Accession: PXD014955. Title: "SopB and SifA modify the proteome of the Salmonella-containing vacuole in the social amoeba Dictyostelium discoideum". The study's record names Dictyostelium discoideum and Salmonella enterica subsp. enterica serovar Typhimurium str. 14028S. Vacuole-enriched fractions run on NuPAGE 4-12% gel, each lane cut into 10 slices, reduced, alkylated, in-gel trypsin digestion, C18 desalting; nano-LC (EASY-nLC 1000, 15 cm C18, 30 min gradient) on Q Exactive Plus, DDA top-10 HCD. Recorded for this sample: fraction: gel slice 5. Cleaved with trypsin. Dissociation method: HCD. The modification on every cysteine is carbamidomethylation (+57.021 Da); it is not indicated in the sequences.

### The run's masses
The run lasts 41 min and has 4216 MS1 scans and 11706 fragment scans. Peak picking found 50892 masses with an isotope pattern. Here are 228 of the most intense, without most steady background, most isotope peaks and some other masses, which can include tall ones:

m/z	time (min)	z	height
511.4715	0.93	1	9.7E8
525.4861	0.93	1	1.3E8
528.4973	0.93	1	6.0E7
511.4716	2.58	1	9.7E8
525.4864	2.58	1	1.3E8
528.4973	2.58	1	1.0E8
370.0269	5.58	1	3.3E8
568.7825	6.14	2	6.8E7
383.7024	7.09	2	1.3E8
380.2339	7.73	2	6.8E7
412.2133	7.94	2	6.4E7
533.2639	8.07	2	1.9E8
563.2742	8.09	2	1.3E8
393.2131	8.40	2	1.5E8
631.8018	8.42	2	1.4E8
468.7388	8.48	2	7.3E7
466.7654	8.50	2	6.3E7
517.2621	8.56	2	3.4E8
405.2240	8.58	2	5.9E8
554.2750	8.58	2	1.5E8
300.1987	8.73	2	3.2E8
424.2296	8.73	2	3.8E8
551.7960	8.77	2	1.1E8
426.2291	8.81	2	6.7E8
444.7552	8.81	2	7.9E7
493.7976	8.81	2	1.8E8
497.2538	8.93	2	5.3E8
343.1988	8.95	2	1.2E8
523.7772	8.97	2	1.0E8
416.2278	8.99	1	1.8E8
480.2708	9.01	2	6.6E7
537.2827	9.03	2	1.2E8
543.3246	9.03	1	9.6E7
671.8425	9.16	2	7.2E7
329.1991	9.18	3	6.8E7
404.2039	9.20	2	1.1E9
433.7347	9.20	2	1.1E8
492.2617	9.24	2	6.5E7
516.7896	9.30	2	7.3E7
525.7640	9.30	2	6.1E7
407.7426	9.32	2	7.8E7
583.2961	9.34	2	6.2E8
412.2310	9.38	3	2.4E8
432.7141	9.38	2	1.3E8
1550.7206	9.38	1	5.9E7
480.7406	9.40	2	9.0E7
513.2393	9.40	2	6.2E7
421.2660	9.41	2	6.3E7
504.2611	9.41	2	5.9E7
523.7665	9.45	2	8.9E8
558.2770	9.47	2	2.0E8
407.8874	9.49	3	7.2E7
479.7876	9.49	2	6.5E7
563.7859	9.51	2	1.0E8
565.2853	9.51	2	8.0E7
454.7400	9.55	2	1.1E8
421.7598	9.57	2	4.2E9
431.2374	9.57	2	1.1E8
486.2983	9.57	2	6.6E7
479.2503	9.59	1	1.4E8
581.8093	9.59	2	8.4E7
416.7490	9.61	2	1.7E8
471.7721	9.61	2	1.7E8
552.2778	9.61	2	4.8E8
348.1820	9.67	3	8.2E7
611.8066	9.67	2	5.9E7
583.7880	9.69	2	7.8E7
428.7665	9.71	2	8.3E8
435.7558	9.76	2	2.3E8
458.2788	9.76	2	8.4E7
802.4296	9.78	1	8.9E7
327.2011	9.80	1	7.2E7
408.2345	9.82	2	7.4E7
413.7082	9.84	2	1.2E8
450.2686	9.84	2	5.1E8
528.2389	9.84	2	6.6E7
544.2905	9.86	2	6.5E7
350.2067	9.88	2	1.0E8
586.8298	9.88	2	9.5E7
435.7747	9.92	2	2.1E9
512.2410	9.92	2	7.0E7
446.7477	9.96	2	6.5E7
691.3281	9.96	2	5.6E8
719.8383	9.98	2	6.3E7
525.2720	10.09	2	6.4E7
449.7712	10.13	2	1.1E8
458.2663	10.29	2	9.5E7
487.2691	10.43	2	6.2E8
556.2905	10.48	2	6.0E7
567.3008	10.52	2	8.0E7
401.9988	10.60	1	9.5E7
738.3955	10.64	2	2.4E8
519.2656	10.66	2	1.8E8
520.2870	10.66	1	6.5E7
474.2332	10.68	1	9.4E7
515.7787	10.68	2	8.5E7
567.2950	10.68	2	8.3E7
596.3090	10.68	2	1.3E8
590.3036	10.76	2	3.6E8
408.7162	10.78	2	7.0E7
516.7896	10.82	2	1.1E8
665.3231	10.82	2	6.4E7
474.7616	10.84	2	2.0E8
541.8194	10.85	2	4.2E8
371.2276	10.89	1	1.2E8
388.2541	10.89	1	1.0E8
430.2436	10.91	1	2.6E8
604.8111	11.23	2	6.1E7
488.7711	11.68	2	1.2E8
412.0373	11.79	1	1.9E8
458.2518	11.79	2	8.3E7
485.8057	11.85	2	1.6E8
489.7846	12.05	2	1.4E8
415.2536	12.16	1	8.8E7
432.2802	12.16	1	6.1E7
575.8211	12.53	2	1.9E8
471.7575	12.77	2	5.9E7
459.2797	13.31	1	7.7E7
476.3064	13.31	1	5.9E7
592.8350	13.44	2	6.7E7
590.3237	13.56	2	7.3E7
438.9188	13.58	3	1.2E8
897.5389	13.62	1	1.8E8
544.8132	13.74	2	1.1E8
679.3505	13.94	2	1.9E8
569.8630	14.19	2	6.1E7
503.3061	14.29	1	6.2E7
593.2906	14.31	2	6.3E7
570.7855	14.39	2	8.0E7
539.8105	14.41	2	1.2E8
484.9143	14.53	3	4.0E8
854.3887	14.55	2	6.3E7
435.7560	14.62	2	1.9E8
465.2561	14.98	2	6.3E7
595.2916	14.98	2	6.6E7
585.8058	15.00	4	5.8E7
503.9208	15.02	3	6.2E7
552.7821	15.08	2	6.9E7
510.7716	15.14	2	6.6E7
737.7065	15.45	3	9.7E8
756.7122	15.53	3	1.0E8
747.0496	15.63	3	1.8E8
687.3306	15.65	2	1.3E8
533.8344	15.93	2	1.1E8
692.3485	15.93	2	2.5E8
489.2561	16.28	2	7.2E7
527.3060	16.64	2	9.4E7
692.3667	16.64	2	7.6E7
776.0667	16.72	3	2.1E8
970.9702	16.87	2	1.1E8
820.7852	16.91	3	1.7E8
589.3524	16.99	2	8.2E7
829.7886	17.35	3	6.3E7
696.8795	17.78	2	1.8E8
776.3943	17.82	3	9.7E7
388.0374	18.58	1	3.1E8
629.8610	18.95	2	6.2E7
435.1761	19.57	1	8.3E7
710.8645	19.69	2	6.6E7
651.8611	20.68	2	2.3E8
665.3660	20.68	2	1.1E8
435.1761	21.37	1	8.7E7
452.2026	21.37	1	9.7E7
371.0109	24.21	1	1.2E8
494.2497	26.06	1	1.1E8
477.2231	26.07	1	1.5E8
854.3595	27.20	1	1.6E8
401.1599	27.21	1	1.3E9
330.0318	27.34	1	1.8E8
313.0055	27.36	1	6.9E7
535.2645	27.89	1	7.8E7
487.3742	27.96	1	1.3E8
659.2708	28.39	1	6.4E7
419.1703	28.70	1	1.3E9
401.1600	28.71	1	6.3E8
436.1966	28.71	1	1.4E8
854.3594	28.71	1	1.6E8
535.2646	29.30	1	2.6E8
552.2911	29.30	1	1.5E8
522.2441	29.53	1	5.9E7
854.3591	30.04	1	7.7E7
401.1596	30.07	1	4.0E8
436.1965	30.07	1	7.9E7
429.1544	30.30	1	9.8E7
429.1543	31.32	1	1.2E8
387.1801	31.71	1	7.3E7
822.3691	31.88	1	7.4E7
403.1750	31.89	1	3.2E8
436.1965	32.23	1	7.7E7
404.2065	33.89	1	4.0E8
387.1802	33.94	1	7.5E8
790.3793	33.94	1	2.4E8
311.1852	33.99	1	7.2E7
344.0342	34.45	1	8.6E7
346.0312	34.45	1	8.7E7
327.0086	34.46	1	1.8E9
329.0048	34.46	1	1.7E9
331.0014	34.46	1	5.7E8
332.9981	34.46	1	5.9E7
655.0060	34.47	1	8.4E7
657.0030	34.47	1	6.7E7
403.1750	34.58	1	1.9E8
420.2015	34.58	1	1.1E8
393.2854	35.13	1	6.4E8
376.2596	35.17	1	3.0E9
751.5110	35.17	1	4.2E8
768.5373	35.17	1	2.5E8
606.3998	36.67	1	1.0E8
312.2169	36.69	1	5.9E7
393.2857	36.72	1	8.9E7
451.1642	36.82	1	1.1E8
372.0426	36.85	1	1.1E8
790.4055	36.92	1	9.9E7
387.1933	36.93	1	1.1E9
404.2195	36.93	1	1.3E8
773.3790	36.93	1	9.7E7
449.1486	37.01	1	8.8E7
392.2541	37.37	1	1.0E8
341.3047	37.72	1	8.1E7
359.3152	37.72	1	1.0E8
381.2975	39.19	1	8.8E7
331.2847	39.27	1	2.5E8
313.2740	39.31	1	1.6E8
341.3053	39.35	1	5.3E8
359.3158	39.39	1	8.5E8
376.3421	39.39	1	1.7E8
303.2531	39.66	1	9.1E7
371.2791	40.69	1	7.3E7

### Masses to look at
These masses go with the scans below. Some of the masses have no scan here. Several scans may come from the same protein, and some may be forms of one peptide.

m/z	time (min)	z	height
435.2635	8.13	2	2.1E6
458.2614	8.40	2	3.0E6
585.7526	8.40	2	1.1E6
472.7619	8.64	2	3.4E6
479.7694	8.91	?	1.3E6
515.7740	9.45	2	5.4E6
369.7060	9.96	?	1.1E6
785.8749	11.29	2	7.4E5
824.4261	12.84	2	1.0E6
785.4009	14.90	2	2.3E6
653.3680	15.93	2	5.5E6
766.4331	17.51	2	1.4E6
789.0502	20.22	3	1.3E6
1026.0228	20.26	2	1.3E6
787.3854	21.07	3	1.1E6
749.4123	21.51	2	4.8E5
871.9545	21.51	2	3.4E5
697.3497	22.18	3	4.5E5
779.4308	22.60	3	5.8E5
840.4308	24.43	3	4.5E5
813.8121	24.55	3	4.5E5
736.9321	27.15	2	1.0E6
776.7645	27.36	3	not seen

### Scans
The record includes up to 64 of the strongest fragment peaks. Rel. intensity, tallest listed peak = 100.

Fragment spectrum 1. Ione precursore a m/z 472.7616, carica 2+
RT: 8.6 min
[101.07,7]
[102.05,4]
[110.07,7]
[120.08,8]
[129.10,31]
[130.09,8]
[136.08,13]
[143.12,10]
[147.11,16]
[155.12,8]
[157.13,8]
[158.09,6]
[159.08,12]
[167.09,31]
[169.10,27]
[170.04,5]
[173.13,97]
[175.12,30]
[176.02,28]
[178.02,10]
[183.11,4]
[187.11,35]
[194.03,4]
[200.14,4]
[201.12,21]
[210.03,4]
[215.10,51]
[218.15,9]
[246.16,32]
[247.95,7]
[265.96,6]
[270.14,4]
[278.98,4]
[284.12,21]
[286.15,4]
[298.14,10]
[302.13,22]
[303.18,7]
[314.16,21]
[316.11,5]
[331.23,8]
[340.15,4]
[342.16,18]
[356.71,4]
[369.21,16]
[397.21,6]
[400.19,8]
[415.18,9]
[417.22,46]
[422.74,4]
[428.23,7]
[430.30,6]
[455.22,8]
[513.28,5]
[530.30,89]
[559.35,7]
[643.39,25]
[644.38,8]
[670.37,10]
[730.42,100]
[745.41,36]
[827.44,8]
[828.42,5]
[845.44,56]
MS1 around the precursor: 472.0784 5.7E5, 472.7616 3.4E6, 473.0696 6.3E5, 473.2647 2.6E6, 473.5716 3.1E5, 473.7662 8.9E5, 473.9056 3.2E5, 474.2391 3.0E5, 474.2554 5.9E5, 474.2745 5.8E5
Interpretation: VDSLINQR
P(correct): 99%
Fragment assignments: 175.12 -> y(1), 303.18 -> y(2), 417.22 -> y(3), 530.30 -> y(4), 643.39 -> y(5), 730.42 -> y(6), 845.44 -> y(7), 215.10 -> b(2), 302.13 -> b(3), 158.09 -> y(1)-NH3, 286.15 -> y(2)-NH3, 400.19 -> y(3)-NH3, 513.28 -> y(4)-NH3, 356.71 -> y(6)-H2O^2, 827.44 -> y(7)-H2O, 828.42 -> y(7)-NH3, 284.12 -> b(3)-H2O, 397.21 -> b(4)-H2O, 187.11 -> a(2), 173.13 -> int(SL-CO), 183.11 -> int(SL-H2O), 201.12 -> int(SL), 101.07 -> Imm-Q

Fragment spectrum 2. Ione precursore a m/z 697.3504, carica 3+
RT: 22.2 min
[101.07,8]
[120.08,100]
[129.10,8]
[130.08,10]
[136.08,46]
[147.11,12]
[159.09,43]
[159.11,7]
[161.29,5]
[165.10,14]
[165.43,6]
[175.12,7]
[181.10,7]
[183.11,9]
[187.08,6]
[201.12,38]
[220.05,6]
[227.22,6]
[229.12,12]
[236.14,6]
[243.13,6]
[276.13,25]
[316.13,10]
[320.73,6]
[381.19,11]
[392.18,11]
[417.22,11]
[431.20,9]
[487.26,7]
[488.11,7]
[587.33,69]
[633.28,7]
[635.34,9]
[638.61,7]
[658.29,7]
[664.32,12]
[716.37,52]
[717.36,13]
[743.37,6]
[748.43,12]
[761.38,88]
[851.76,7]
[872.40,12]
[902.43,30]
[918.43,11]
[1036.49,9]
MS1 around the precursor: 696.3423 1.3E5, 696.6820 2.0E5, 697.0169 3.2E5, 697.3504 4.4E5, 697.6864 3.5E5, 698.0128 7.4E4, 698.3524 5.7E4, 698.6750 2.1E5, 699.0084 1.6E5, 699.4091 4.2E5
Interpretation: EVYLVDFSVFQPPEQYK at M+2
P(correct): 80%
Fragment assignments: 147.11 -> y(1), 664.32 -> y(5), 761.38 -> y(6), 381.19 -> y(6)^2, 1036.49 -> y(8), 229.12 -> b(2), 392.18 -> b(3), 129.10 -> y(1)-H2O, 130.08 -> y(1)-NH3, 743.37 -> y(6)-H2O, 872.40 -> y(7)-NH3, 487.26 -> b(4)-H2O, 201.12 -> a(2), 276.13 -> int(FQ), 101.07 -> Imm-Q, 120.08 -> Imm-F, 136.08 -> Imm-Y

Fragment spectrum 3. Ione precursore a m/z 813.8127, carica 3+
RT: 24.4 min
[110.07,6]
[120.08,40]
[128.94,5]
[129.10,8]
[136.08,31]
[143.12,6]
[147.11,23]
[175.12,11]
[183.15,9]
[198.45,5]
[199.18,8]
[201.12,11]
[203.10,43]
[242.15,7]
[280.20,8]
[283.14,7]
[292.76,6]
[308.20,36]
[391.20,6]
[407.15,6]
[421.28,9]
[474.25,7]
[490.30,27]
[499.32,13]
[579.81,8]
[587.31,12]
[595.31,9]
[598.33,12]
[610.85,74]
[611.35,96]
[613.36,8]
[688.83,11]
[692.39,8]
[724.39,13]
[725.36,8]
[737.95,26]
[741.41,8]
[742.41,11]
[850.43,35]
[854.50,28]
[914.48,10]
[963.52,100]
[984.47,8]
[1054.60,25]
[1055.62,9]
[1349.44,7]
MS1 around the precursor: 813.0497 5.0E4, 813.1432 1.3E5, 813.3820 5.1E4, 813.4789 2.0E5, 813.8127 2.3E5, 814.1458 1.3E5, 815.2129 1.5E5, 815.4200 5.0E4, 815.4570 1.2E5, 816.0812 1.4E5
Interpretation: DLVLSHNALPPLLSLLQNPAAIK at M+2
P(correct): 90%
Fragment assignments: 147.11 -> y(1), 499.32 -> y(5), 613.36 -> y(6), 741.41 -> y(7), 854.50 -> y(8), 1054.60 -> y(10), 737.95 -> y(14)^2, 1055.62 -> y(20)^2, 850.43 -> b(8), 963.52 -> b(9), 692.39 -> b(13)^2, 129.10 -> y(1)-H2O, 724.39 -> y(7)-NH3, 201.12 -> a(2), 308.20 -> int(LPP), 421.28 -> int(LPPL), 110.07 -> Imm-H, 742.41 -> y(7) iso1

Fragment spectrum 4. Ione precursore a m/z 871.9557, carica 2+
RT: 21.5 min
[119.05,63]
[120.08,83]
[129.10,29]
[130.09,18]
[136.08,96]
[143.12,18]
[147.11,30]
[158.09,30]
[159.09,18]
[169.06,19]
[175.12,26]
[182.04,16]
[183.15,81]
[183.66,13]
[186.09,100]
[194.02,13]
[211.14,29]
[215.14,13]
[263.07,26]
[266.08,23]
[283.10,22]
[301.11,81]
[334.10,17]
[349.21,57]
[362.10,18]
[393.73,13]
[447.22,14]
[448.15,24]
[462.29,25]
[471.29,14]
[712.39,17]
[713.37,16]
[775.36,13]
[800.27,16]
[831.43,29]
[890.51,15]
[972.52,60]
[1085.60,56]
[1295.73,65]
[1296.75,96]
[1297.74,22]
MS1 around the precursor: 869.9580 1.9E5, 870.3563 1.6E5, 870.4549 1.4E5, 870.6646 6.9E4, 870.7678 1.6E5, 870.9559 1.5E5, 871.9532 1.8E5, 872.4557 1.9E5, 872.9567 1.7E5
Interpretation: NADM[+15.9949]PIIFLSYITTK
P(correct): 99%
Fragment assignments: 147.11 -> y(1), 349.21 -> y(3), 462.29 -> y(4), 712.39 -> y(6), 186.09 -> b(2), 301.11 -> b(3), 448.15 -> b(4), 129.10 -> y(1)-H2O, 130.09 -> y(1)-NH3, 169.06 -> b(2)-NH3, 283.10 -> b(3)-H2O, 158.09 -> a(2), 183.15 -> int(PI-CO), 211.14 -> int(PI), 215.14 -> int(IT), 263.07 -> int(DM[+15.9949]), 334.10 -> int(ADM[+15.9949]), 471.29 -> int(PIIF), 120.08 -> Imm-F, 136.08 -> Imm-Y

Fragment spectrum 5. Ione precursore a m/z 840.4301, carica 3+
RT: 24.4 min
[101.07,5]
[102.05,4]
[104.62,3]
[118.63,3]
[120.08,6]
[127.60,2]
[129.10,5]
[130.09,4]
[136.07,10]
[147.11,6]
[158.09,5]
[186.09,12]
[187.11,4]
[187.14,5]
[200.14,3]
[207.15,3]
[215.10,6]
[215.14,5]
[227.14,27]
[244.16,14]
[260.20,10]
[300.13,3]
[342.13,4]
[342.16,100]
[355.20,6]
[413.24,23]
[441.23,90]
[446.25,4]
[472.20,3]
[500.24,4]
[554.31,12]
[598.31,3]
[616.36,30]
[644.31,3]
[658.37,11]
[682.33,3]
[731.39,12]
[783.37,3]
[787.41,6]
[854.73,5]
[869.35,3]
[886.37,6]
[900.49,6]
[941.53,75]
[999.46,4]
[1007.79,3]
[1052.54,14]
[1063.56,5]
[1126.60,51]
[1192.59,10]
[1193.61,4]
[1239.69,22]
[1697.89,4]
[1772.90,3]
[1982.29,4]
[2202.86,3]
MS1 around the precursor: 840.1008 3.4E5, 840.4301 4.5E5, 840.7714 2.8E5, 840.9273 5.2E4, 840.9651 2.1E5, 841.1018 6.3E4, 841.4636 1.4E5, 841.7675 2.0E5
Interpretation: NANLSEEQIITIEYLEAITEPK at M+1
P(correct): 85%
Lower-ranked matches: NANLSEEQ[+0.9840]IITIEYLEAITEPK, 5%
Fragment assignments (best match): 147.11 -> y(1), 244.16 -> y(2), 187.11 -> y(3)^2, 658.37 -> y(6), 787.41 -> y(7), 900.49 -> y(8), 1063.56 -> y(9), 1192.59 -> y(10), 186.09 -> b(2), 300.13 -> b(3), 500.24 -> b(5), 886.37 -> b(8), 999.46 -> b(9), 129.10 -> y(1)-H2O, 130.09 -> y(1)-NH3, 227.14 -> y(2)-NH3, 355.20 -> y(3)-H2O, 1193.61 -> y(21)-H2O^2, 869.35 -> b(8)-NH3, 158.09 -> a(2), 441.23 -> int(ITEP), 101.07 -> Imm-Q, 102.05 -> Imm-E, 136.07 -> Imm-Y

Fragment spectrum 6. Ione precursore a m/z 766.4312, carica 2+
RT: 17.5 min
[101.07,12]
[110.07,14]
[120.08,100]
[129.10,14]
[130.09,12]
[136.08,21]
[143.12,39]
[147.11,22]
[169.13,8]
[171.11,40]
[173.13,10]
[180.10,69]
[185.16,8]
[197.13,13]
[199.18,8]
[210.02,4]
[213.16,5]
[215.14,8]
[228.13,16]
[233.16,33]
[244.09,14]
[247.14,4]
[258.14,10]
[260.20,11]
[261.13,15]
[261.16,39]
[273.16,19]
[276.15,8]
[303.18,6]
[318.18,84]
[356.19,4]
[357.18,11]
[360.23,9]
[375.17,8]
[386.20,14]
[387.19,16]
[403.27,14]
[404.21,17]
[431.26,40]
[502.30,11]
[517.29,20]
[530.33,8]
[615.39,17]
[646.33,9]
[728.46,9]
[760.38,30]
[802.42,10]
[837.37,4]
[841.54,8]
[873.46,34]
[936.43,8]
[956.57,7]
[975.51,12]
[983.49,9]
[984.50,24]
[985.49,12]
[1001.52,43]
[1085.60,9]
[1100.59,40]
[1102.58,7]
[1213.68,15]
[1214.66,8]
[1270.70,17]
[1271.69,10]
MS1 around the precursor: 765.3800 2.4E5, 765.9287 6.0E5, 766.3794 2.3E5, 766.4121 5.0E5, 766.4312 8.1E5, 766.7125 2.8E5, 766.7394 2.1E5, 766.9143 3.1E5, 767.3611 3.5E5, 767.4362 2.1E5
Interpretation: AVFLVQLNEIQEK at M+1
P(correct): 99%
Fragment assignments: 147.11 -> y(1), 276.15 -> y(2), 404.21 -> y(3), 517.29 -> y(4), 646.33 -> y(5), 760.38 -> y(6), 873.46 -> y(7), 1001.52 -> y(8), 1100.59 -> y(9), 1213.68 -> y(10), 171.11 -> b(2), 318.18 -> b(3), 431.26 -> b(4), 530.33 -> b(5), 129.10 -> y(1)-H2O, 130.09 -> y(1)-NH3, 258.14 -> y(2)-H2O, 386.20 -> y(3)-H2O, 387.19 -> y(3)-NH3, 984.50 -> y(8)-NH3, 143.12 -> a(2), 403.27 -> a(4), 185.16 -> int(LV-CO), 213.16 -> int(LV), 228.13 -> int(VQ), 233.16 -> int(FL-CO), 244.09 -> int(NE), 247.14 -> int(VF), 261.16 -> int(FL), 356.19 -> int(QLN), 357.18 -> int(LNE), 360.23 -> int(VFL), 101.07 -> Imm-Q, 120.08 -> Imm-F

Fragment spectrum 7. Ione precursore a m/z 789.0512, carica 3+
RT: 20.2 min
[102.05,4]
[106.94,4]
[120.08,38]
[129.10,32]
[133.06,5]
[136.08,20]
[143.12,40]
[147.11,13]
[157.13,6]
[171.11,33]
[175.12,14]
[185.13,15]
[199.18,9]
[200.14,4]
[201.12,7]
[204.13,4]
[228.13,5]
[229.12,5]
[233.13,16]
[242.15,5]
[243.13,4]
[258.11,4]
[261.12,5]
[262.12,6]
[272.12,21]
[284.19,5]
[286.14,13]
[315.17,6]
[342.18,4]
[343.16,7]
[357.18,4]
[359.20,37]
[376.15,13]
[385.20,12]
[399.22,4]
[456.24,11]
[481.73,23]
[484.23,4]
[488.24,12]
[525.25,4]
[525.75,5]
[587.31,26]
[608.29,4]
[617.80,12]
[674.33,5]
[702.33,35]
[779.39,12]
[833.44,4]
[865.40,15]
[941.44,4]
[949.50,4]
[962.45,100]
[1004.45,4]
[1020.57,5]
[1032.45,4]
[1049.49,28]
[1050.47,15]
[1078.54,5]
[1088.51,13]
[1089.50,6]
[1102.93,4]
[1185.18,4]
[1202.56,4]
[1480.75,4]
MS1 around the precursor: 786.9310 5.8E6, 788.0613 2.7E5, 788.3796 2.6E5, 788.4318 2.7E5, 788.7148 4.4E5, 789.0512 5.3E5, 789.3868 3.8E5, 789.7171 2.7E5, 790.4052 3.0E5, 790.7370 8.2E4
Interpretation: AVIDGLEENFNLSPYDVEPSR at M+1
P(correct): 99%
Fragment assignments: 175.12 -> y(1), 359.20 -> y(3), 488.24 -> y(4), 587.31 -> y(5), 702.33 -> y(6), 865.40 -> y(7), 962.45 -> y(8), 481.73 -> y(8)^2, 1049.49 -> y(9), 525.25 -> y(9)^2, 171.11 -> b(2), 284.19 -> b(3), 399.22 -> b(4), 456.24 -> b(5), 941.44 -> b(9), 1088.51 -> b(10), 1202.56 -> b(11), 342.18 -> y(3)-NH3, 343.16 -> y(6)-NH3^2, 1032.45 -> y(9)-NH3, 143.12 -> a(2), 200.14 -> int(NL-CO), 201.12 -> int(LS), 228.13 -> int(NL), 229.12 -> int(ID), 233.13 -> int(PY-CO), 243.13 -> int(LE), 261.12 -> int(PY), 262.12 -> int(NF), 286.14 -> int(IDG), 376.15 -> int(PYD), 385.20 -> int(VIDG), 102.05 -> Imm-E, 120.08 -> Imm-F, 136.08 -> Imm-Y, 525.75 -> y(9)^2 iso1

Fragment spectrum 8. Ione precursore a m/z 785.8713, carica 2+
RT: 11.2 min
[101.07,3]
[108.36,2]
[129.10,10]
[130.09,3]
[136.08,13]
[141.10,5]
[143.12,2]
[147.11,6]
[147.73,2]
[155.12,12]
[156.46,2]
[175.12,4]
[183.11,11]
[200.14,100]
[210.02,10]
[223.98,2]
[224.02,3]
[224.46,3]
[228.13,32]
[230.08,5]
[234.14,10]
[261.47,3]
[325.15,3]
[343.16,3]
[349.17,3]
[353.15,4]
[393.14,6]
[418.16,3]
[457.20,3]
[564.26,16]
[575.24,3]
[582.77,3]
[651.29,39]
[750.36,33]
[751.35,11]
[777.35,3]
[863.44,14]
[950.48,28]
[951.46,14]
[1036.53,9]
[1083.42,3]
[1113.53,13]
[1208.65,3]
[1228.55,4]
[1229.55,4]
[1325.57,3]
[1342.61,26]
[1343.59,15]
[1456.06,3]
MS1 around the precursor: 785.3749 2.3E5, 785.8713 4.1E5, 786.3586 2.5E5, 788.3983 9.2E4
Interpretation: NINDYSIVSGGTDSK at M+1
P(correct): 85%
Lower-ranked matches: NIN[+0.9840]DYSIVSGGTDSK, 15%
Fragment assignments (best match): 147.11 -> y(1), 234.14 -> y(2), 349.17 -> y(3), 564.26 -> y(6), 651.29 -> y(7), 750.36 -> y(8), 863.44 -> y(9), 950.48 -> y(10), 1113.53 -> y(11), 1228.55 -> y(12), 1342.61 -> y(13), 228.13 -> b(2), 457.20 -> b(4), 129.10 -> y(1)-H2O, 130.09 -> y(1)-NH3, 1325.57 -> y(13)-NH3, 325.15 -> b(3)-NH3, 200.14 -> a(2), 230.08 -> int(ND), 343.16 -> int(IND), 393.14 -> int(NDY), 136.08 -> Imm-Y, 1229.55 -> y(12) iso1

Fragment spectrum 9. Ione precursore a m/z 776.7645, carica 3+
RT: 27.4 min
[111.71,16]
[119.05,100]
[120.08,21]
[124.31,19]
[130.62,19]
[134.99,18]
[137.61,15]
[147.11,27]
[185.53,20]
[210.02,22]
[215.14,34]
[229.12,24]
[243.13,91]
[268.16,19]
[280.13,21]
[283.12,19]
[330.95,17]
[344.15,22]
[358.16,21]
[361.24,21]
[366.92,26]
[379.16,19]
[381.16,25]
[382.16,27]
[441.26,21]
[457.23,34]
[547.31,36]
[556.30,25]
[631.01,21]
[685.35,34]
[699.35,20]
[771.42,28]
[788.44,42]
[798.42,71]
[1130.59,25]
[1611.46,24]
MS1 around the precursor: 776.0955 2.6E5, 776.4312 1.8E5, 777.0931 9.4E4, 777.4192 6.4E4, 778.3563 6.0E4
Interpretation: IEDVELVIATLDNLQLGELTK at M+2
P(correct): 99%
Fragment assignments: 147.11 -> y(1), 361.24 -> y(3), 547.31 -> y(5), 788.44 -> y(7), 1130.59 -> y(10), 243.13 -> b(2), 358.16 -> b(3), 457.23 -> b(4), 699.35 -> b(6), 798.42 -> b(7), 771.42 -> y(7)-NH3, 215.14 -> a(2), 229.12 -> int(VE), 344.15 -> int(EDV)

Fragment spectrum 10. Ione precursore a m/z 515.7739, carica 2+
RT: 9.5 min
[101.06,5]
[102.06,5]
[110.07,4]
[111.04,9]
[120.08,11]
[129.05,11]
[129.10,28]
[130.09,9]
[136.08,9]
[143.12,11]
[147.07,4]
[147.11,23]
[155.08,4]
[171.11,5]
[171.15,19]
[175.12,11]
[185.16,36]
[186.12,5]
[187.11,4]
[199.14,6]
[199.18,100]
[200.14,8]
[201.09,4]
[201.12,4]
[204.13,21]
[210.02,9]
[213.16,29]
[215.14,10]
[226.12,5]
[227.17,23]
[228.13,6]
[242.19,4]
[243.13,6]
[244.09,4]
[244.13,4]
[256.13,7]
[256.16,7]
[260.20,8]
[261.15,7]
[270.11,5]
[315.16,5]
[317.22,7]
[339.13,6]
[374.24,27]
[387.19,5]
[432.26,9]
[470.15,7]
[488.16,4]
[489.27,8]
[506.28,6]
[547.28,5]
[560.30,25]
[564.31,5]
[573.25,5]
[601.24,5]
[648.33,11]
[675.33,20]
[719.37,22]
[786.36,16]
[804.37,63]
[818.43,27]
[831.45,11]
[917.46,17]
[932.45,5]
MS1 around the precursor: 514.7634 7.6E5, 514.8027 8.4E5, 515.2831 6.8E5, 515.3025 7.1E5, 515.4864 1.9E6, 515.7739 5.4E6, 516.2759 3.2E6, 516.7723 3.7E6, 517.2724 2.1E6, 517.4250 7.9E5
Interpretation: IIEDADGLGK
P(correct): 99%
Fragment assignments: 147.11 -> y(1), 204.13 -> y(2), 317.22 -> y(3), 374.24 -> y(4), 489.27 -> y(5), 560.30 -> y(6), 675.33 -> y(7), 804.37 -> y(8), 917.46 -> y(9), 227.17 -> b(2), 129.10 -> y(1)-H2O, 130.09 -> y(1)-NH3, 186.12 -> y(2)-H2O, 187.11 -> y(2)-NH3, 786.36 -> y(8)-H2O, 199.18 -> a(2), 143.12 -> int(GL-CO), 171.11 -> int(GL), 215.14 -> int(IE-CO), 228.13 -> int(GLG), 243.13 -> int(IE), 244.09 -> int(ADG), 102.06 -> Imm-E

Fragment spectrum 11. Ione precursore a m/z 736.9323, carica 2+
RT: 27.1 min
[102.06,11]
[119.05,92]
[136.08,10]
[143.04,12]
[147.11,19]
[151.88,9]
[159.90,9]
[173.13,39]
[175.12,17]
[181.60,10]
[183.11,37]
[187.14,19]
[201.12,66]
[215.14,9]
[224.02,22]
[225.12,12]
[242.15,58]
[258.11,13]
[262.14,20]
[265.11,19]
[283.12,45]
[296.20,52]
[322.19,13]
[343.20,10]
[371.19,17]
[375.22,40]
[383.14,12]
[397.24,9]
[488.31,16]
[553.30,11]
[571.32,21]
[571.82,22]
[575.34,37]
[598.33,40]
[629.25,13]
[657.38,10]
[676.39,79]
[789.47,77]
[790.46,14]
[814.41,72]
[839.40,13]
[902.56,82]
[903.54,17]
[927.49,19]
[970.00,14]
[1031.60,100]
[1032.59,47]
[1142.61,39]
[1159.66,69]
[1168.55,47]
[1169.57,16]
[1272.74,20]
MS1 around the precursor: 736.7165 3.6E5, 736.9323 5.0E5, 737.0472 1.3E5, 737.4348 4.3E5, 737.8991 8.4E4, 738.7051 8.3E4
Interpretation: VTIQELITSLLDK
P(correct): 99%
Fragment assignments: 147.11 -> y(1), 262.14 -> y(2), 375.22 -> y(3), 488.31 -> y(4), 575.34 -> y(5), 676.39 -> y(6), 789.47 -> y(7), 902.56 -> y(8), 1031.60 -> y(9), 1159.66 -> y(10), 1272.74 -> y(11), 201.12 -> b(2), 571.32 -> y(10)-H2O^2, 571.82 -> y(10)-NH3^2, 183.11 -> b(2)-H2O, 296.20 -> b(3)-H2O, 553.30 -> b(5)-H2O, 173.13 -> a(2), 187.14 -> int(TI-CO), 215.14 -> int(TI), 242.15 -> int(IQ), 258.11 -> int(QE), 343.20 -> int(TIQ), 371.19 -> int(IQE), 102.06 -> Imm-E

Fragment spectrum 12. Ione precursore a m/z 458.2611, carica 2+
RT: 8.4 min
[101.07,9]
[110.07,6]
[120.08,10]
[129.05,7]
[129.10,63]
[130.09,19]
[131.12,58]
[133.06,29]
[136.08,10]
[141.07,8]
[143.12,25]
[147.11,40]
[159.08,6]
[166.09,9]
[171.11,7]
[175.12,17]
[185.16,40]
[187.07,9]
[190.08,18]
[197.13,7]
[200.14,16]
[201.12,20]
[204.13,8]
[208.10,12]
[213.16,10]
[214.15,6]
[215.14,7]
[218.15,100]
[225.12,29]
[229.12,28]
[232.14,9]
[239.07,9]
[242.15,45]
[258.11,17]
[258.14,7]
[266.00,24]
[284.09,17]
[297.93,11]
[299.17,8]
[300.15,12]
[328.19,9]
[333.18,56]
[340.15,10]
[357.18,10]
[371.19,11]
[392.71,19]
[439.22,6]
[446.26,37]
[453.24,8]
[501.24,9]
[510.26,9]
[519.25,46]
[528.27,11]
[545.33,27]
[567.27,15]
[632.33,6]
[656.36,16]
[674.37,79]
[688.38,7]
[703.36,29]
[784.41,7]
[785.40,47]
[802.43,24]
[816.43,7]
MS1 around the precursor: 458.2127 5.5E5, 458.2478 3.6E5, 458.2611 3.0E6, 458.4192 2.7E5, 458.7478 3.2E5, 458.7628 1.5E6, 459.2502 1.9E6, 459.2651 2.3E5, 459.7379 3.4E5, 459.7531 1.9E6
Interpretation: IQEVIDAK
P(correct): 99%
Fragment assignments: 147.11 -> y(1), 218.15 -> y(2), 333.18 -> y(3), 446.26 -> y(4), 545.33 -> y(5), 674.37 -> y(6), 802.43 -> y(7), 242.15 -> b(2), 371.19 -> b(3), 129.10 -> y(1)-H2O, 130.09 -> y(1)-NH3, 200.14 -> y(2)-H2O, 201.12 -> y(2)-NH3, 656.36 -> y(6)-H2O, 784.41 -> y(7)-H2O, 785.40 -> y(7)-NH3, 392.71 -> y(7)-H2O^2, 225.12 -> b(2)-NH3, 453.24 -> b(4)-NH3, 214.15 -> a(2), 159.08 -> int(DA-CO), 185.16 -> int(VI-CO), 187.07 -> int(DA), 213.16 -> int(VI), 229.12 -> int(EV), 258.11 -> int(QE), 300.15 -> int(IDA), 328.19 -> int(VID), 357.18 -> int(QEV), 101.07 -> Imm-Q

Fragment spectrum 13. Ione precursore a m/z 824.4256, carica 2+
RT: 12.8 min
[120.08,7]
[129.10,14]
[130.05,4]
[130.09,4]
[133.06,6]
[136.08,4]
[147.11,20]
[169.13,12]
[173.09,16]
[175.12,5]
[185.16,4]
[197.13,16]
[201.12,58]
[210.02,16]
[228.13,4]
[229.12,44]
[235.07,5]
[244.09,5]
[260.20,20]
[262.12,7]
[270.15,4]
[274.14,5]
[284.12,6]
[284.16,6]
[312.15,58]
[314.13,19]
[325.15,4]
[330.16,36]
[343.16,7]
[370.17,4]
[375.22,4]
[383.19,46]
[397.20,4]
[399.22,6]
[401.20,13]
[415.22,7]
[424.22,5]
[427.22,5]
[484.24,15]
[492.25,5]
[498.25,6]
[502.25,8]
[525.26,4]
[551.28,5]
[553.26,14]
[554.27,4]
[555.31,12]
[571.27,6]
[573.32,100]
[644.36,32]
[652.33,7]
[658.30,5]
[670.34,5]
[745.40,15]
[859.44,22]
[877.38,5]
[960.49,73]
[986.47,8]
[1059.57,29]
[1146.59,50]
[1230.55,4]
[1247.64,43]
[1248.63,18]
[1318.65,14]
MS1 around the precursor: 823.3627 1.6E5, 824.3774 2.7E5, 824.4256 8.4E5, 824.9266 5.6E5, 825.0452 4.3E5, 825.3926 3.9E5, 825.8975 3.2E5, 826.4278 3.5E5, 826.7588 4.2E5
Interpretation: DLTATSVTNTAPTDIK
P(correct): 99%
Fragment assignments: 147.11 -> y(1), 260.20 -> y(2), 375.22 -> y(3), 573.32 -> y(5), 644.36 -> y(6), 859.44 -> y(8), 960.49 -> y(9), 1059.57 -> y(10), 1146.59 -> y(11), 1247.64 -> y(12), 229.12 -> b(2), 330.16 -> b(3), 401.20 -> b(4), 502.25 -> b(5), 129.10 -> y(1)-H2O, 130.09 -> y(1)-NH3, 555.31 -> y(5)-H2O, 312.15 -> b(3)-H2O, 383.19 -> b(4)-H2O, 484.24 -> b(5)-H2O, 571.27 -> b(6)-H2O, 670.34 -> b(7)-H2O, 986.47 -> b(10)-H2O, 201.12 -> a(2), 173.09 -> int(TA), 270.15 -> int(TAP), 274.14 -> int(TAT), 314.13 -> int(PTD), 427.22 -> int(PTDI)

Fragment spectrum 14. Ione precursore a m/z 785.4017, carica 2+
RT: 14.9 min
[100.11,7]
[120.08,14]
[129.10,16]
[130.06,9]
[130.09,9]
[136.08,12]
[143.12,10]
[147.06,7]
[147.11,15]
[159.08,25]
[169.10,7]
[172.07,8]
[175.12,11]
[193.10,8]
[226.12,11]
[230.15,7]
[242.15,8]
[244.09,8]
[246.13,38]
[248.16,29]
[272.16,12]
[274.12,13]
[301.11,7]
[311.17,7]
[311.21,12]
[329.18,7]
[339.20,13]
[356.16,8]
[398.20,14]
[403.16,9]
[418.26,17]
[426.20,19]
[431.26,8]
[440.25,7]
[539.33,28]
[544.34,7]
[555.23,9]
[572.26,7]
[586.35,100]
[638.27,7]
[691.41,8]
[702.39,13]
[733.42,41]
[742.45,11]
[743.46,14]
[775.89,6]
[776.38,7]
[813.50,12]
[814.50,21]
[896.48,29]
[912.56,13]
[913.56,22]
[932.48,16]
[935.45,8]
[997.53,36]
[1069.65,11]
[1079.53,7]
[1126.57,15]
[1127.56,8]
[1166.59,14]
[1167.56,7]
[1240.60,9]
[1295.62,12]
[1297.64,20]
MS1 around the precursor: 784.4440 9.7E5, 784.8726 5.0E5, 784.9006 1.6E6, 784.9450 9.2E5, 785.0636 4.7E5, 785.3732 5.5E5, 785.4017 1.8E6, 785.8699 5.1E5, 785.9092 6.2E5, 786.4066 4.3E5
Interpretation: TGLGNETYFPAGITK at M+1
P(correct): 99%
Fragment assignments: 147.11 -> y(1), 248.16 -> y(2), 418.26 -> y(4), 586.35 -> y(6), 733.42 -> y(7), 896.48 -> y(8), 997.53 -> y(9), 1126.57 -> y(10), 1297.64 -> y(12), 159.08 -> b(2), 272.16 -> b(3), 329.18 -> b(4), 572.26 -> b(6), 129.10 -> y(1)-H2O, 130.09 -> y(1)-NH3, 230.15 -> y(2)-H2O, 311.17 -> b(4)-H2O, 426.20 -> b(5)-NH3, 555.23 -> b(6)-NH3, 775.89 -> prec-H2O^2, 776.38 -> prec-NH3^2, 169.10 -> int(PA), 172.07 -> int(GN), 226.12 -> int(PAG), 242.15 -> int(AGI), 244.09 -> int(NE), 301.11 -> int(GNE), 339.20 -> int(PAGI), 440.25 -> int(PAGIT), 120.08 -> Imm-F, 136.08 -> Imm-Y

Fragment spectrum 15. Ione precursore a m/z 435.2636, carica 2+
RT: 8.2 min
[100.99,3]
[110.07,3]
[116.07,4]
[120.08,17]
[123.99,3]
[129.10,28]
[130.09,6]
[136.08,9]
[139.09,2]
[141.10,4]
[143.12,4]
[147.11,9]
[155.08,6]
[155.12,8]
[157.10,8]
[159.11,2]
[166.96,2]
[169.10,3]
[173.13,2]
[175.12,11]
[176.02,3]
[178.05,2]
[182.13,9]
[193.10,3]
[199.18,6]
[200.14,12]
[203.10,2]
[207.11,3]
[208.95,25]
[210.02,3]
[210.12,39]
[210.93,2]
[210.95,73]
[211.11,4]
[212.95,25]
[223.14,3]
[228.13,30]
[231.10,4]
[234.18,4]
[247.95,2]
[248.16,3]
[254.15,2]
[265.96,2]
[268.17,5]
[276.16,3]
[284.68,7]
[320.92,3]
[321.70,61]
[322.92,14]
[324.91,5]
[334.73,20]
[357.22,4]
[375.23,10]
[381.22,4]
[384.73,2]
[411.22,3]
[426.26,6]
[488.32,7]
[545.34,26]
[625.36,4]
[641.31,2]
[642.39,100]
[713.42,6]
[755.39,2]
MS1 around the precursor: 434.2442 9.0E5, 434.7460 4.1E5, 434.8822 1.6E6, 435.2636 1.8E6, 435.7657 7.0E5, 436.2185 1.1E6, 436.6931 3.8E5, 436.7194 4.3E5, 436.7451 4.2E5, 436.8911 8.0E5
Interpretation: VGAPLGVTR
P(correct): 20%
Lower-ranked matches: VGALPGVTR, 10%
Fragment assignments (best match): 175.12 -> y(1), 276.16 -> y(2), 375.23 -> y(3), 545.34 -> y(5), 642.39 -> y(6), 321.70 -> y(6)^2, 713.42 -> y(7), 357.22 -> y(7)^2, 157.10 -> b(2), 228.13 -> b(3), 625.36 -> y(6)-NH3, 139.09 -> b(2)-H2O, 210.12 -> b(3)-H2O, 129.10 -> a(2), 200.14 -> a(3), 426.26 -> prec-H2O^2, 141.10 -> int(AP-CO), 169.10 -> int(AP), 268.17 -> int(PLG)

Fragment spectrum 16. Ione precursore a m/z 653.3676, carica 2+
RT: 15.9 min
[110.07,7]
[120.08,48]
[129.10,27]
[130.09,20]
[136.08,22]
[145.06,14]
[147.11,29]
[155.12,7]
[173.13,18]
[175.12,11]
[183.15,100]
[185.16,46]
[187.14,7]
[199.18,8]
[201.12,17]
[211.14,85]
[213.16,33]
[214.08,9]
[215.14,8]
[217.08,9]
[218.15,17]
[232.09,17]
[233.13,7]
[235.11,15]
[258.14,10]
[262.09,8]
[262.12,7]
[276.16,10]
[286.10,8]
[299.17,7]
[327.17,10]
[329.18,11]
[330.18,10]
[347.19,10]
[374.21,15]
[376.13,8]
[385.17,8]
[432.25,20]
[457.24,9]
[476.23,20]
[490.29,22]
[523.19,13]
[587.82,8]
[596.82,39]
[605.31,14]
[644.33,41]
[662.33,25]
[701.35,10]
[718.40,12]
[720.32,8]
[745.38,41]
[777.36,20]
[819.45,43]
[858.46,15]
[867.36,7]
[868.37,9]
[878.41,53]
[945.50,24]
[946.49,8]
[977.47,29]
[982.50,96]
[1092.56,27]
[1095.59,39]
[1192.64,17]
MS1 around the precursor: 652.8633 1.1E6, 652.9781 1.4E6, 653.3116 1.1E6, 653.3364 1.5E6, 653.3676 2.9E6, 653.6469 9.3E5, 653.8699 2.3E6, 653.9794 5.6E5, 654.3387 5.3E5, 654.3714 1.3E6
Interpretation: IPLYTIDTLEK
P(correct): 99%
Fragment assignments: 147.11 -> y(1), 276.16 -> y(2), 490.29 -> y(4), 605.31 -> y(5), 718.40 -> y(6), 819.45 -> y(7), 982.50 -> y(8), 1095.59 -> y(9), 1192.64 -> y(10), 596.82 -> y(10)^2, 211.14 -> b(2), 129.10 -> y(1)-H2O, 130.09 -> y(1)-NH3, 258.14 -> y(2)-H2O, 587.82 -> y(10)-H2O^2, 183.15 -> a(2), 187.14 -> int(TI-CO), 215.14 -> int(TI), 217.08 -> int(DT), 374.21 -> int(PLY), 136.08 -> Imm-Y
Another precursor seems to contribute: SGSIFNNM[+15.9949]IVTDSVEEAK, charge 3, m/z 652.98; its peaks: 145.06 -> b(2), 218.15 -> y(2), 232.09 -> b(3), 347.19 -> y(3), 476.23 -> y(4), 662.33 -> y(6), 720.32 -> b(7), 777.36 -> y(7), 867.36 -> b(8), 878.41 -> y(8), 977.47 -> y(9)

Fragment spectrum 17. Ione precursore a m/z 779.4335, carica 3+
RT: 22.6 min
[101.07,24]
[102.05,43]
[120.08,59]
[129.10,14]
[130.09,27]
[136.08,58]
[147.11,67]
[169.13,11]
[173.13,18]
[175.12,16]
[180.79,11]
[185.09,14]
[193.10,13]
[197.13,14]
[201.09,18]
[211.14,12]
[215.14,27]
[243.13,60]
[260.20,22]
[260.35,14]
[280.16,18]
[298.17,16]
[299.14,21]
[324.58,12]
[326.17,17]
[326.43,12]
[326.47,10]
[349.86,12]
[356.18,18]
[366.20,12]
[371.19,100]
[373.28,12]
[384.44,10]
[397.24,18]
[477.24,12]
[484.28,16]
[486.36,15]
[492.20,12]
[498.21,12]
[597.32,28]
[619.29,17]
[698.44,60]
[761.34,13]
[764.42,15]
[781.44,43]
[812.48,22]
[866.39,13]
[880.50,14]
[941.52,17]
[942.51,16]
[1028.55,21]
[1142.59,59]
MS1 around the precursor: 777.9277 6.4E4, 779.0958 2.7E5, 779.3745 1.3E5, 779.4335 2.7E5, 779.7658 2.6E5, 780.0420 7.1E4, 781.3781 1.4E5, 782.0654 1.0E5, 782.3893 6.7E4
Interpretation: LEQLPSLVAEINSENPDLILK at M+1
P(correct): 99%
Fragment assignments: 147.11 -> y(1), 260.20 -> y(2), 373.28 -> y(3), 486.36 -> y(4), 698.44 -> y(6), 812.48 -> y(7), 941.52 -> y(8), 1028.55 -> y(9), 1142.59 -> y(10), 243.13 -> b(2), 371.19 -> b(3), 484.28 -> b(4), 781.44 -> b(7), 880.50 -> b(8), 129.10 -> y(1)-H2O, 130.09 -> y(1)-NH3, 764.42 -> b(7)-NH3, 215.14 -> a(2), 201.09 -> int(AE), 211.14 -> int(LP), 280.16 -> int(LPS-H2O), 298.17 -> int(LPS), 326.17 -> int(PDL), 397.24 -> int(PSLV), 597.32 -> int(PSLVAE), 101.07 -> Imm-Q, 102.05 -> Imm-E

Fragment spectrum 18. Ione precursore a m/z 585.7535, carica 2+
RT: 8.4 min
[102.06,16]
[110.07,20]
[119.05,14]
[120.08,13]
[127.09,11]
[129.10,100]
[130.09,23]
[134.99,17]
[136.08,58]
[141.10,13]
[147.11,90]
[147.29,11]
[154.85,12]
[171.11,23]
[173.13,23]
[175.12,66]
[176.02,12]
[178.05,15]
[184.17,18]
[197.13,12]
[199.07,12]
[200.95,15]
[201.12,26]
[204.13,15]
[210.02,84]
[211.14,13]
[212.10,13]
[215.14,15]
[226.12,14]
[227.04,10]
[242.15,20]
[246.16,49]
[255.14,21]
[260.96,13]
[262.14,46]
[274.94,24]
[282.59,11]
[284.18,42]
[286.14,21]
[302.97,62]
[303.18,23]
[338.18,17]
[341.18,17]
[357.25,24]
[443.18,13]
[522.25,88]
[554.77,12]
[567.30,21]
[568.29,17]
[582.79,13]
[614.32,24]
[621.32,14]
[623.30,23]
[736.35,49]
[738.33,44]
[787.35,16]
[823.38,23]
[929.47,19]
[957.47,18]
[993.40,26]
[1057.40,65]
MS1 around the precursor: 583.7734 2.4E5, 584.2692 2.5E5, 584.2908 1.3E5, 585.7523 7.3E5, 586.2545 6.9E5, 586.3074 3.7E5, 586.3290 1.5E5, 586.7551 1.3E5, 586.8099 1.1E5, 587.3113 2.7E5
Interpretation: LGDM[+15.9949]DTPYDK
P(correct): 99%
Fragment assignments: 147.11 -> y(1), 262.14 -> y(2), 522.25 -> y(4), 623.30 -> y(5), 738.33 -> y(6), 443.18 -> y(7)^2, 1057.40 -> y(9), 171.11 -> b(2), 286.14 -> b(3), 129.10 -> y(1)-H2O, 130.09 -> y(1)-NH3, 136.08 -> Imm-Y

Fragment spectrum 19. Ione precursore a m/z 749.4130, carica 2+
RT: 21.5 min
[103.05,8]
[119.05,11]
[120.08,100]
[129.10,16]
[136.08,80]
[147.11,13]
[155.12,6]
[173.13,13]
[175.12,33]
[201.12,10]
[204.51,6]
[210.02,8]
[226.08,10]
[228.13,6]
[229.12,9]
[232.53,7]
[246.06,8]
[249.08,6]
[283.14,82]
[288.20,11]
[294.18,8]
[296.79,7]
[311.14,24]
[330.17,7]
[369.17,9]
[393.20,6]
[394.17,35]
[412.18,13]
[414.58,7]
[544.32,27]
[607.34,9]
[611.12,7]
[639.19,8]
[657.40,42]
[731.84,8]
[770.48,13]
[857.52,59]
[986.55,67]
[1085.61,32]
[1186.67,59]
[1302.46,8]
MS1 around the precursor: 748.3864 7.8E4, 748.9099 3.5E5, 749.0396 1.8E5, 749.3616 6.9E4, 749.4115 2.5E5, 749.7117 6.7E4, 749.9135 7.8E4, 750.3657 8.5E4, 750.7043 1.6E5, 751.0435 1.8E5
Interpretation: FYTVESLLQQIR at M+1
P(correct): 99%
Fragment assignments: 175.12 -> y(1), 288.20 -> y(2), 544.32 -> y(4), 657.40 -> y(5), 770.48 -> y(6), 857.52 -> y(7), 986.55 -> y(8), 1085.61 -> y(9), 1186.67 -> y(10), 311.14 -> b(2), 412.18 -> b(3), 394.17 -> b(3)-H2O, 283.14 -> a(2), 173.13 -> int(TV-CO), 201.12 -> int(TV), 229.12 -> int(VE), 120.08 -> Imm-F, 136.08 -> Imm-Y

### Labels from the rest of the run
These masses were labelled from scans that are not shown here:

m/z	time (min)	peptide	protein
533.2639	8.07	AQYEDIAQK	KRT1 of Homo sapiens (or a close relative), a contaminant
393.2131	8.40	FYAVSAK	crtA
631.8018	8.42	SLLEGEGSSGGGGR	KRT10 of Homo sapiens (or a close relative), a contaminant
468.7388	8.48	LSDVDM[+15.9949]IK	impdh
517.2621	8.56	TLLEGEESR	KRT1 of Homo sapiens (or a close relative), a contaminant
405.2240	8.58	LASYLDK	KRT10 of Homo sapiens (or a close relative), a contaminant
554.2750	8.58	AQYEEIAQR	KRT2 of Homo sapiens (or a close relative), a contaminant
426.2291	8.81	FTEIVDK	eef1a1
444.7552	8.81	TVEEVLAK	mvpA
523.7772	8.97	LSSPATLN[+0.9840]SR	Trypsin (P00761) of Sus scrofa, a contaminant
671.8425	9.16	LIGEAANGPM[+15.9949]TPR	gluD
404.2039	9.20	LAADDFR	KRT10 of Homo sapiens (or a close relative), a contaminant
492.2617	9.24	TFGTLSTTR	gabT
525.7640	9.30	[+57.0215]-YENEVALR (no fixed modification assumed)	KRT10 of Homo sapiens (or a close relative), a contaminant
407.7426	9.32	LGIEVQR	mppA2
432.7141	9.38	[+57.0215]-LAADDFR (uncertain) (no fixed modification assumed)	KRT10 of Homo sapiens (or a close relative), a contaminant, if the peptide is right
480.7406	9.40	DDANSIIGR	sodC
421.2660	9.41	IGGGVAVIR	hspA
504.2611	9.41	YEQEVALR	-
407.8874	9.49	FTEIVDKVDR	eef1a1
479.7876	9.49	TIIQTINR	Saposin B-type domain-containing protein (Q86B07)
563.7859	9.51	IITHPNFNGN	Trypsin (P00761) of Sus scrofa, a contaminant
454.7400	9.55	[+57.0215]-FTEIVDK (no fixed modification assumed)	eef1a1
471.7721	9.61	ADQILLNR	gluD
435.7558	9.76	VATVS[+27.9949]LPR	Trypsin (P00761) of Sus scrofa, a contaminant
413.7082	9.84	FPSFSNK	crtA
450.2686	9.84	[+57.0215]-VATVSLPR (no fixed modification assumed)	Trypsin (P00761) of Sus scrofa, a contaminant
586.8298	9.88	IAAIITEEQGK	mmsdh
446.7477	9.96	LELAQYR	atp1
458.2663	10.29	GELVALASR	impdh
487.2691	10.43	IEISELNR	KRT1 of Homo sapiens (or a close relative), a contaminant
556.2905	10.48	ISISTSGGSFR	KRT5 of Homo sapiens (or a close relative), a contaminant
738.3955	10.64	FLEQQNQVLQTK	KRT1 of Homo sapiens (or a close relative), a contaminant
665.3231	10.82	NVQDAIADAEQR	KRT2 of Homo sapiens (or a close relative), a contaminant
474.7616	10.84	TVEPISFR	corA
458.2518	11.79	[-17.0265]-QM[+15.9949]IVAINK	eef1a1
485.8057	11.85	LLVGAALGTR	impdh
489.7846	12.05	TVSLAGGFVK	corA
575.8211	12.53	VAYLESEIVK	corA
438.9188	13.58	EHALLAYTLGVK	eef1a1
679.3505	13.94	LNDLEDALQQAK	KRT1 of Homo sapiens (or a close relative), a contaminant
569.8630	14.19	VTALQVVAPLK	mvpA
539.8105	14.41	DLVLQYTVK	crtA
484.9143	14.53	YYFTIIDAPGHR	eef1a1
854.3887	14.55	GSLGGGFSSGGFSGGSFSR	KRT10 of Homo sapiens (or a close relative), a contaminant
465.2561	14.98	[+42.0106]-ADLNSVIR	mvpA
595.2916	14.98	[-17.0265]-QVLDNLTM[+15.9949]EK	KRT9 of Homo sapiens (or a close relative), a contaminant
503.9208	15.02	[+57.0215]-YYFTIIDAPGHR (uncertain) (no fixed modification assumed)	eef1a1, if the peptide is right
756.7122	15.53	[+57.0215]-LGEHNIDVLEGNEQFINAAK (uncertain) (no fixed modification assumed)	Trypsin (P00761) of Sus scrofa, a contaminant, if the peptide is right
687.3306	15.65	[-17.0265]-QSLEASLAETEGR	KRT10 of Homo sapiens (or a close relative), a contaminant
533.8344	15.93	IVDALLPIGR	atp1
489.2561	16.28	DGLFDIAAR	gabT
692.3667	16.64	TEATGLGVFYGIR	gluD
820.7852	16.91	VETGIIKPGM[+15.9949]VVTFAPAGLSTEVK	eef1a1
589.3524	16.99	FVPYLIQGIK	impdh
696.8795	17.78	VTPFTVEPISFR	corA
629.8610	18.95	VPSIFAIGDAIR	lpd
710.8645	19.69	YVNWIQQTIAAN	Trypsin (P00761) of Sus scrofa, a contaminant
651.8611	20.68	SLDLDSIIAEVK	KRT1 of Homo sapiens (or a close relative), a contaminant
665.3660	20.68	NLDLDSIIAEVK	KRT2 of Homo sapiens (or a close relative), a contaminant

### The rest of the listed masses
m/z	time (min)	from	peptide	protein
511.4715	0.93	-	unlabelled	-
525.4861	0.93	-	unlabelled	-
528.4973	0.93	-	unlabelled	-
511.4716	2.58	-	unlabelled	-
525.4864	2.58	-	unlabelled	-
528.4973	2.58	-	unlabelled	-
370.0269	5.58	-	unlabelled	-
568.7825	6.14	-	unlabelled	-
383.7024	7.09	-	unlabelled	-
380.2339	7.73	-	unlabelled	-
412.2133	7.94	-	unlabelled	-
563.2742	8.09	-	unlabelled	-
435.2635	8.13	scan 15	VGAPLGVTR (only a guess)	-
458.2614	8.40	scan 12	IQEVIDAK	DDB_G0272318
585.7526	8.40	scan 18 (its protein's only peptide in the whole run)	LGDM[+15.9949]DTPYDK	Myb domain-containing protein (Q54YL9) (rests on one peptide)
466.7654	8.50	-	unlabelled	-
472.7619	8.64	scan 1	VDSLINQR	DDB_G0272318
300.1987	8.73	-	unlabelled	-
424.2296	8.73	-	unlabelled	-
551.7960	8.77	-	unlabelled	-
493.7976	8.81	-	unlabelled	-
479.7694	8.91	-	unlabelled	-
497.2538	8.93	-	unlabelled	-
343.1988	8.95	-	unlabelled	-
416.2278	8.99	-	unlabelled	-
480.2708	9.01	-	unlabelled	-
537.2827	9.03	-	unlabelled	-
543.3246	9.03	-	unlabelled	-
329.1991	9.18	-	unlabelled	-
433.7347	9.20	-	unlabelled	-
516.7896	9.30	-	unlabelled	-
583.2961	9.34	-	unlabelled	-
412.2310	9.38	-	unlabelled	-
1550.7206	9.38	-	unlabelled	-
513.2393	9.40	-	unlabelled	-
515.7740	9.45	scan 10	IIEDADGLGK	DDB_G0272318
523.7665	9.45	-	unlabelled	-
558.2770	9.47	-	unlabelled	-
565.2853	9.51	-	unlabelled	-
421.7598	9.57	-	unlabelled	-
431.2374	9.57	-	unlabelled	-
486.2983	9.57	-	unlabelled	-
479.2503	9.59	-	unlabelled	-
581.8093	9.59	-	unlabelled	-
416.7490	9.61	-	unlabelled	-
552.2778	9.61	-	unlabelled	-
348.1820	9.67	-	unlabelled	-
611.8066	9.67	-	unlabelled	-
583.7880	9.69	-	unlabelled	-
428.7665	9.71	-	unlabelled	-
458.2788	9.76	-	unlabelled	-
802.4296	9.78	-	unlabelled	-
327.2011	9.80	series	probably an ethoxylated polymer, in a series 44.026 Da apart in neutral mass	-
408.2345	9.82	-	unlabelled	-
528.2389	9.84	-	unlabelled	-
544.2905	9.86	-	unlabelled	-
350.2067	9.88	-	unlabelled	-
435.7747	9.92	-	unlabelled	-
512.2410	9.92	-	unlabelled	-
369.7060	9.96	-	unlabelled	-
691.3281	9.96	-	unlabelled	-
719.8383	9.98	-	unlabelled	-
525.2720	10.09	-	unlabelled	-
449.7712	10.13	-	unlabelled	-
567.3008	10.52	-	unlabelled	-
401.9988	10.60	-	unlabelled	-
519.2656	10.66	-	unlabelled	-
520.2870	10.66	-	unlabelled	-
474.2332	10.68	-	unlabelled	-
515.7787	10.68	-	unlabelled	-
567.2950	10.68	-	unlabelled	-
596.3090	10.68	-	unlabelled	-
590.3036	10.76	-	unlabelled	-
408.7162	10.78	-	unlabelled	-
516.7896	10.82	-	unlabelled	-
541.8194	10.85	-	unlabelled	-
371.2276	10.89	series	probably an ethoxylated polymer, in a series 44.026 Da apart in neutral mass	-
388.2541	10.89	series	probably an ethoxylated polymer, in a series 44.026 Da apart in neutral mass	-
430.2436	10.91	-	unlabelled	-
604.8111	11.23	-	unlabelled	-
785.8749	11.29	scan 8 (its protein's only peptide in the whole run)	NINDYSIVSGGTDSK at M+1	wdr12 (rests on one peptide)
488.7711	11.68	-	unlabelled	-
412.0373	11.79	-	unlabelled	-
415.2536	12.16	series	probably an ethoxylated polymer, in a series 44.026 Da apart in neutral mass	-
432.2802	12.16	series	probably an ethoxylated polymer, in a series 44.026 Da apart in neutral mass	-
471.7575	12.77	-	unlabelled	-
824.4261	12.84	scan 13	DLTATSVTNTAPTDIK	Transmembrane protein (Q86I62)
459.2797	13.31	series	probably an ethoxylated polymer, in a series 44.026 Da apart in neutral mass	-
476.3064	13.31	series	probably an ethoxylated polymer, in a series 44.026 Da apart in neutral mass	-
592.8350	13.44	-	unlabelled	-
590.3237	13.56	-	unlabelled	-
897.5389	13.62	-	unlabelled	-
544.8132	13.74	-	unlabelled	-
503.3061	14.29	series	probably an ethoxylated polymer, in a series 44.026 Da apart in neutral mass	-
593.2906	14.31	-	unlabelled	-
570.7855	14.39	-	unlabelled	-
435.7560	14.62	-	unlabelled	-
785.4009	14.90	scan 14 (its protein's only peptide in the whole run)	TGLGNETYFPAGITK at M+1	cutA (rests on one peptide)
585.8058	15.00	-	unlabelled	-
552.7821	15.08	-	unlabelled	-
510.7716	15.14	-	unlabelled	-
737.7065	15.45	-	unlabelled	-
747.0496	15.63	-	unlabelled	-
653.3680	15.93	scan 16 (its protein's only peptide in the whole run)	IPLYTIDTLEK	wdr12 (rests on one peptide)
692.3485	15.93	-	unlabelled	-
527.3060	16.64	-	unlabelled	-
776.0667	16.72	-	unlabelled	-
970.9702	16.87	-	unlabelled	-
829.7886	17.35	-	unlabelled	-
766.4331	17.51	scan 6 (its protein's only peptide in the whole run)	AVFLVQLNEIQEK at M+1	Myb domain-containing protein (Q54YL9) (rests on one peptide)
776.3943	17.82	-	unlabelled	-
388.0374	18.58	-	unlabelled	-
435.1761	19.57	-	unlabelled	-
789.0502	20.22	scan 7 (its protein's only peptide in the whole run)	AVIDGLEENFNLSPYDVEPSR at M+1	cutA (rests on one peptide)
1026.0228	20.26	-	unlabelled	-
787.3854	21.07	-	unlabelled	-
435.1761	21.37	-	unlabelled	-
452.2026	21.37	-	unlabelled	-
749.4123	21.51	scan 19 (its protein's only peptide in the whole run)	FYTVESLLQQIR at M+1	xpnpep3 (rests on one peptide)
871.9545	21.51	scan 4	NADM[+15.9949]PIIFLSYITTK	Transmembrane protein (Q86I62)
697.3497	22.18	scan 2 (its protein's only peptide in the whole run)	EVYLVDFSVFQPPEQYK at M+2 (uncertain)	cutA, if the peptide is right (rests on one peptide)
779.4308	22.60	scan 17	LEQLPSLVAEINSENPDLILK at M+1	DDB_G0272318
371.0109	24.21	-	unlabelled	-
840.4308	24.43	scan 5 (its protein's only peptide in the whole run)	NANLSEEQIITIEYLEAITEPK at M+1	wdr12 (rests on one peptide)
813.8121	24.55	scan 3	DLVLSHNALPPLLSLLQNPAAIK at M+2	DDB_G0272318
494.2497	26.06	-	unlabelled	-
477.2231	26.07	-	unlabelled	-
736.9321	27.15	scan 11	VTIQELITSLLDK	odc
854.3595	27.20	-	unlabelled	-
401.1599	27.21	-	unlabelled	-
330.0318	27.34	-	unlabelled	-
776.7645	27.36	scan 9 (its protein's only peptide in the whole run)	IEDVELVIATLDNLQLGELTK at M+2	Myb domain-containing protein (Q54YL9) (rests on one peptide)
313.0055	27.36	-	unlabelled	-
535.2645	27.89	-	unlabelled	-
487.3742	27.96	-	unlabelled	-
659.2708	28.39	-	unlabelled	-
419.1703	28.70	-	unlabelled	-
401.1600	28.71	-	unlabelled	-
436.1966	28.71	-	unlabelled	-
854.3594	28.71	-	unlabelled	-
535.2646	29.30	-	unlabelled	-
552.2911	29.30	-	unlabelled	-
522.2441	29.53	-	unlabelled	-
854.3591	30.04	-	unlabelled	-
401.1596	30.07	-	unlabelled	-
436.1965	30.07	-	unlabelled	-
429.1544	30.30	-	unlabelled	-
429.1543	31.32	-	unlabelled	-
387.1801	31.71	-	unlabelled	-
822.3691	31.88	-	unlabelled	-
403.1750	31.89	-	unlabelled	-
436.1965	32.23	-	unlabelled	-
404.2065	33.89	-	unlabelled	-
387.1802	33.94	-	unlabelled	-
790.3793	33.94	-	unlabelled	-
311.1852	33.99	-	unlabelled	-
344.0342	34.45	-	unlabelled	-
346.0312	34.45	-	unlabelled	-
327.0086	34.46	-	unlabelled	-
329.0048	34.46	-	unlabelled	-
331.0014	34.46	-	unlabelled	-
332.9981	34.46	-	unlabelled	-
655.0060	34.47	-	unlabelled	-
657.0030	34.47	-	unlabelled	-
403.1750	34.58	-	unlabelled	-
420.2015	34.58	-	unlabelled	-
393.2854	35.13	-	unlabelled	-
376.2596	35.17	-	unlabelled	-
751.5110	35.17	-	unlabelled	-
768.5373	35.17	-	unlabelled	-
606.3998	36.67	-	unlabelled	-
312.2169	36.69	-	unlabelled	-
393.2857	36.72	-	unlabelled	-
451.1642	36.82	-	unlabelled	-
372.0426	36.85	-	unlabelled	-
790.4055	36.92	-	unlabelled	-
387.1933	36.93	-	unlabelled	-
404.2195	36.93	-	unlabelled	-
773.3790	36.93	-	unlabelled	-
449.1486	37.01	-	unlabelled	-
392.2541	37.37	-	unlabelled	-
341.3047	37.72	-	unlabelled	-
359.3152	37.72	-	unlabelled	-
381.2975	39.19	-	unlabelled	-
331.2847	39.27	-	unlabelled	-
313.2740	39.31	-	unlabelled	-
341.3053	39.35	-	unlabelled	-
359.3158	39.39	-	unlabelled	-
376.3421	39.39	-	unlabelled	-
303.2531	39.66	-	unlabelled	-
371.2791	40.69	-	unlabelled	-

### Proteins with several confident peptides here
- Scans 1, 3, 10, 12 and 17: 5 peptides of Importin subunit alpha-B (DDB_G0272318, Q76P29). These scans cover residues 58-86, 189-211, 274-281 and 454-463 of its 516 residues.
- Scans 4 and 13: 2 peptides of Transmembrane protein (DDB_G0275039, Q86I62). These scans cover residues 468-483 and 626-640 of its 714 residues.
- Scans 5, 8 and 16: 3 peptides of Ribosome biogenesis protein WDR12 homolog (wdr12, Q54W52). These scans cover residues 84-105, 409-419 and 436-450 of its 463 residues.
- Scans 6, 9 and 18: 3 peptides of Myb domain-containing protein (DDB_G0278179, Q54YL9). These scans cover residues 210-219, 374-394 and 407-419 of its 634 residues.
- Scans 7 and 14: 2 peptides of 3-ketoacyl-CoA synthase (cutA, Q6TMJ4). These scans cover residues 168-182 and 432-452 of its 516 residues. Scan 2 may belong here too.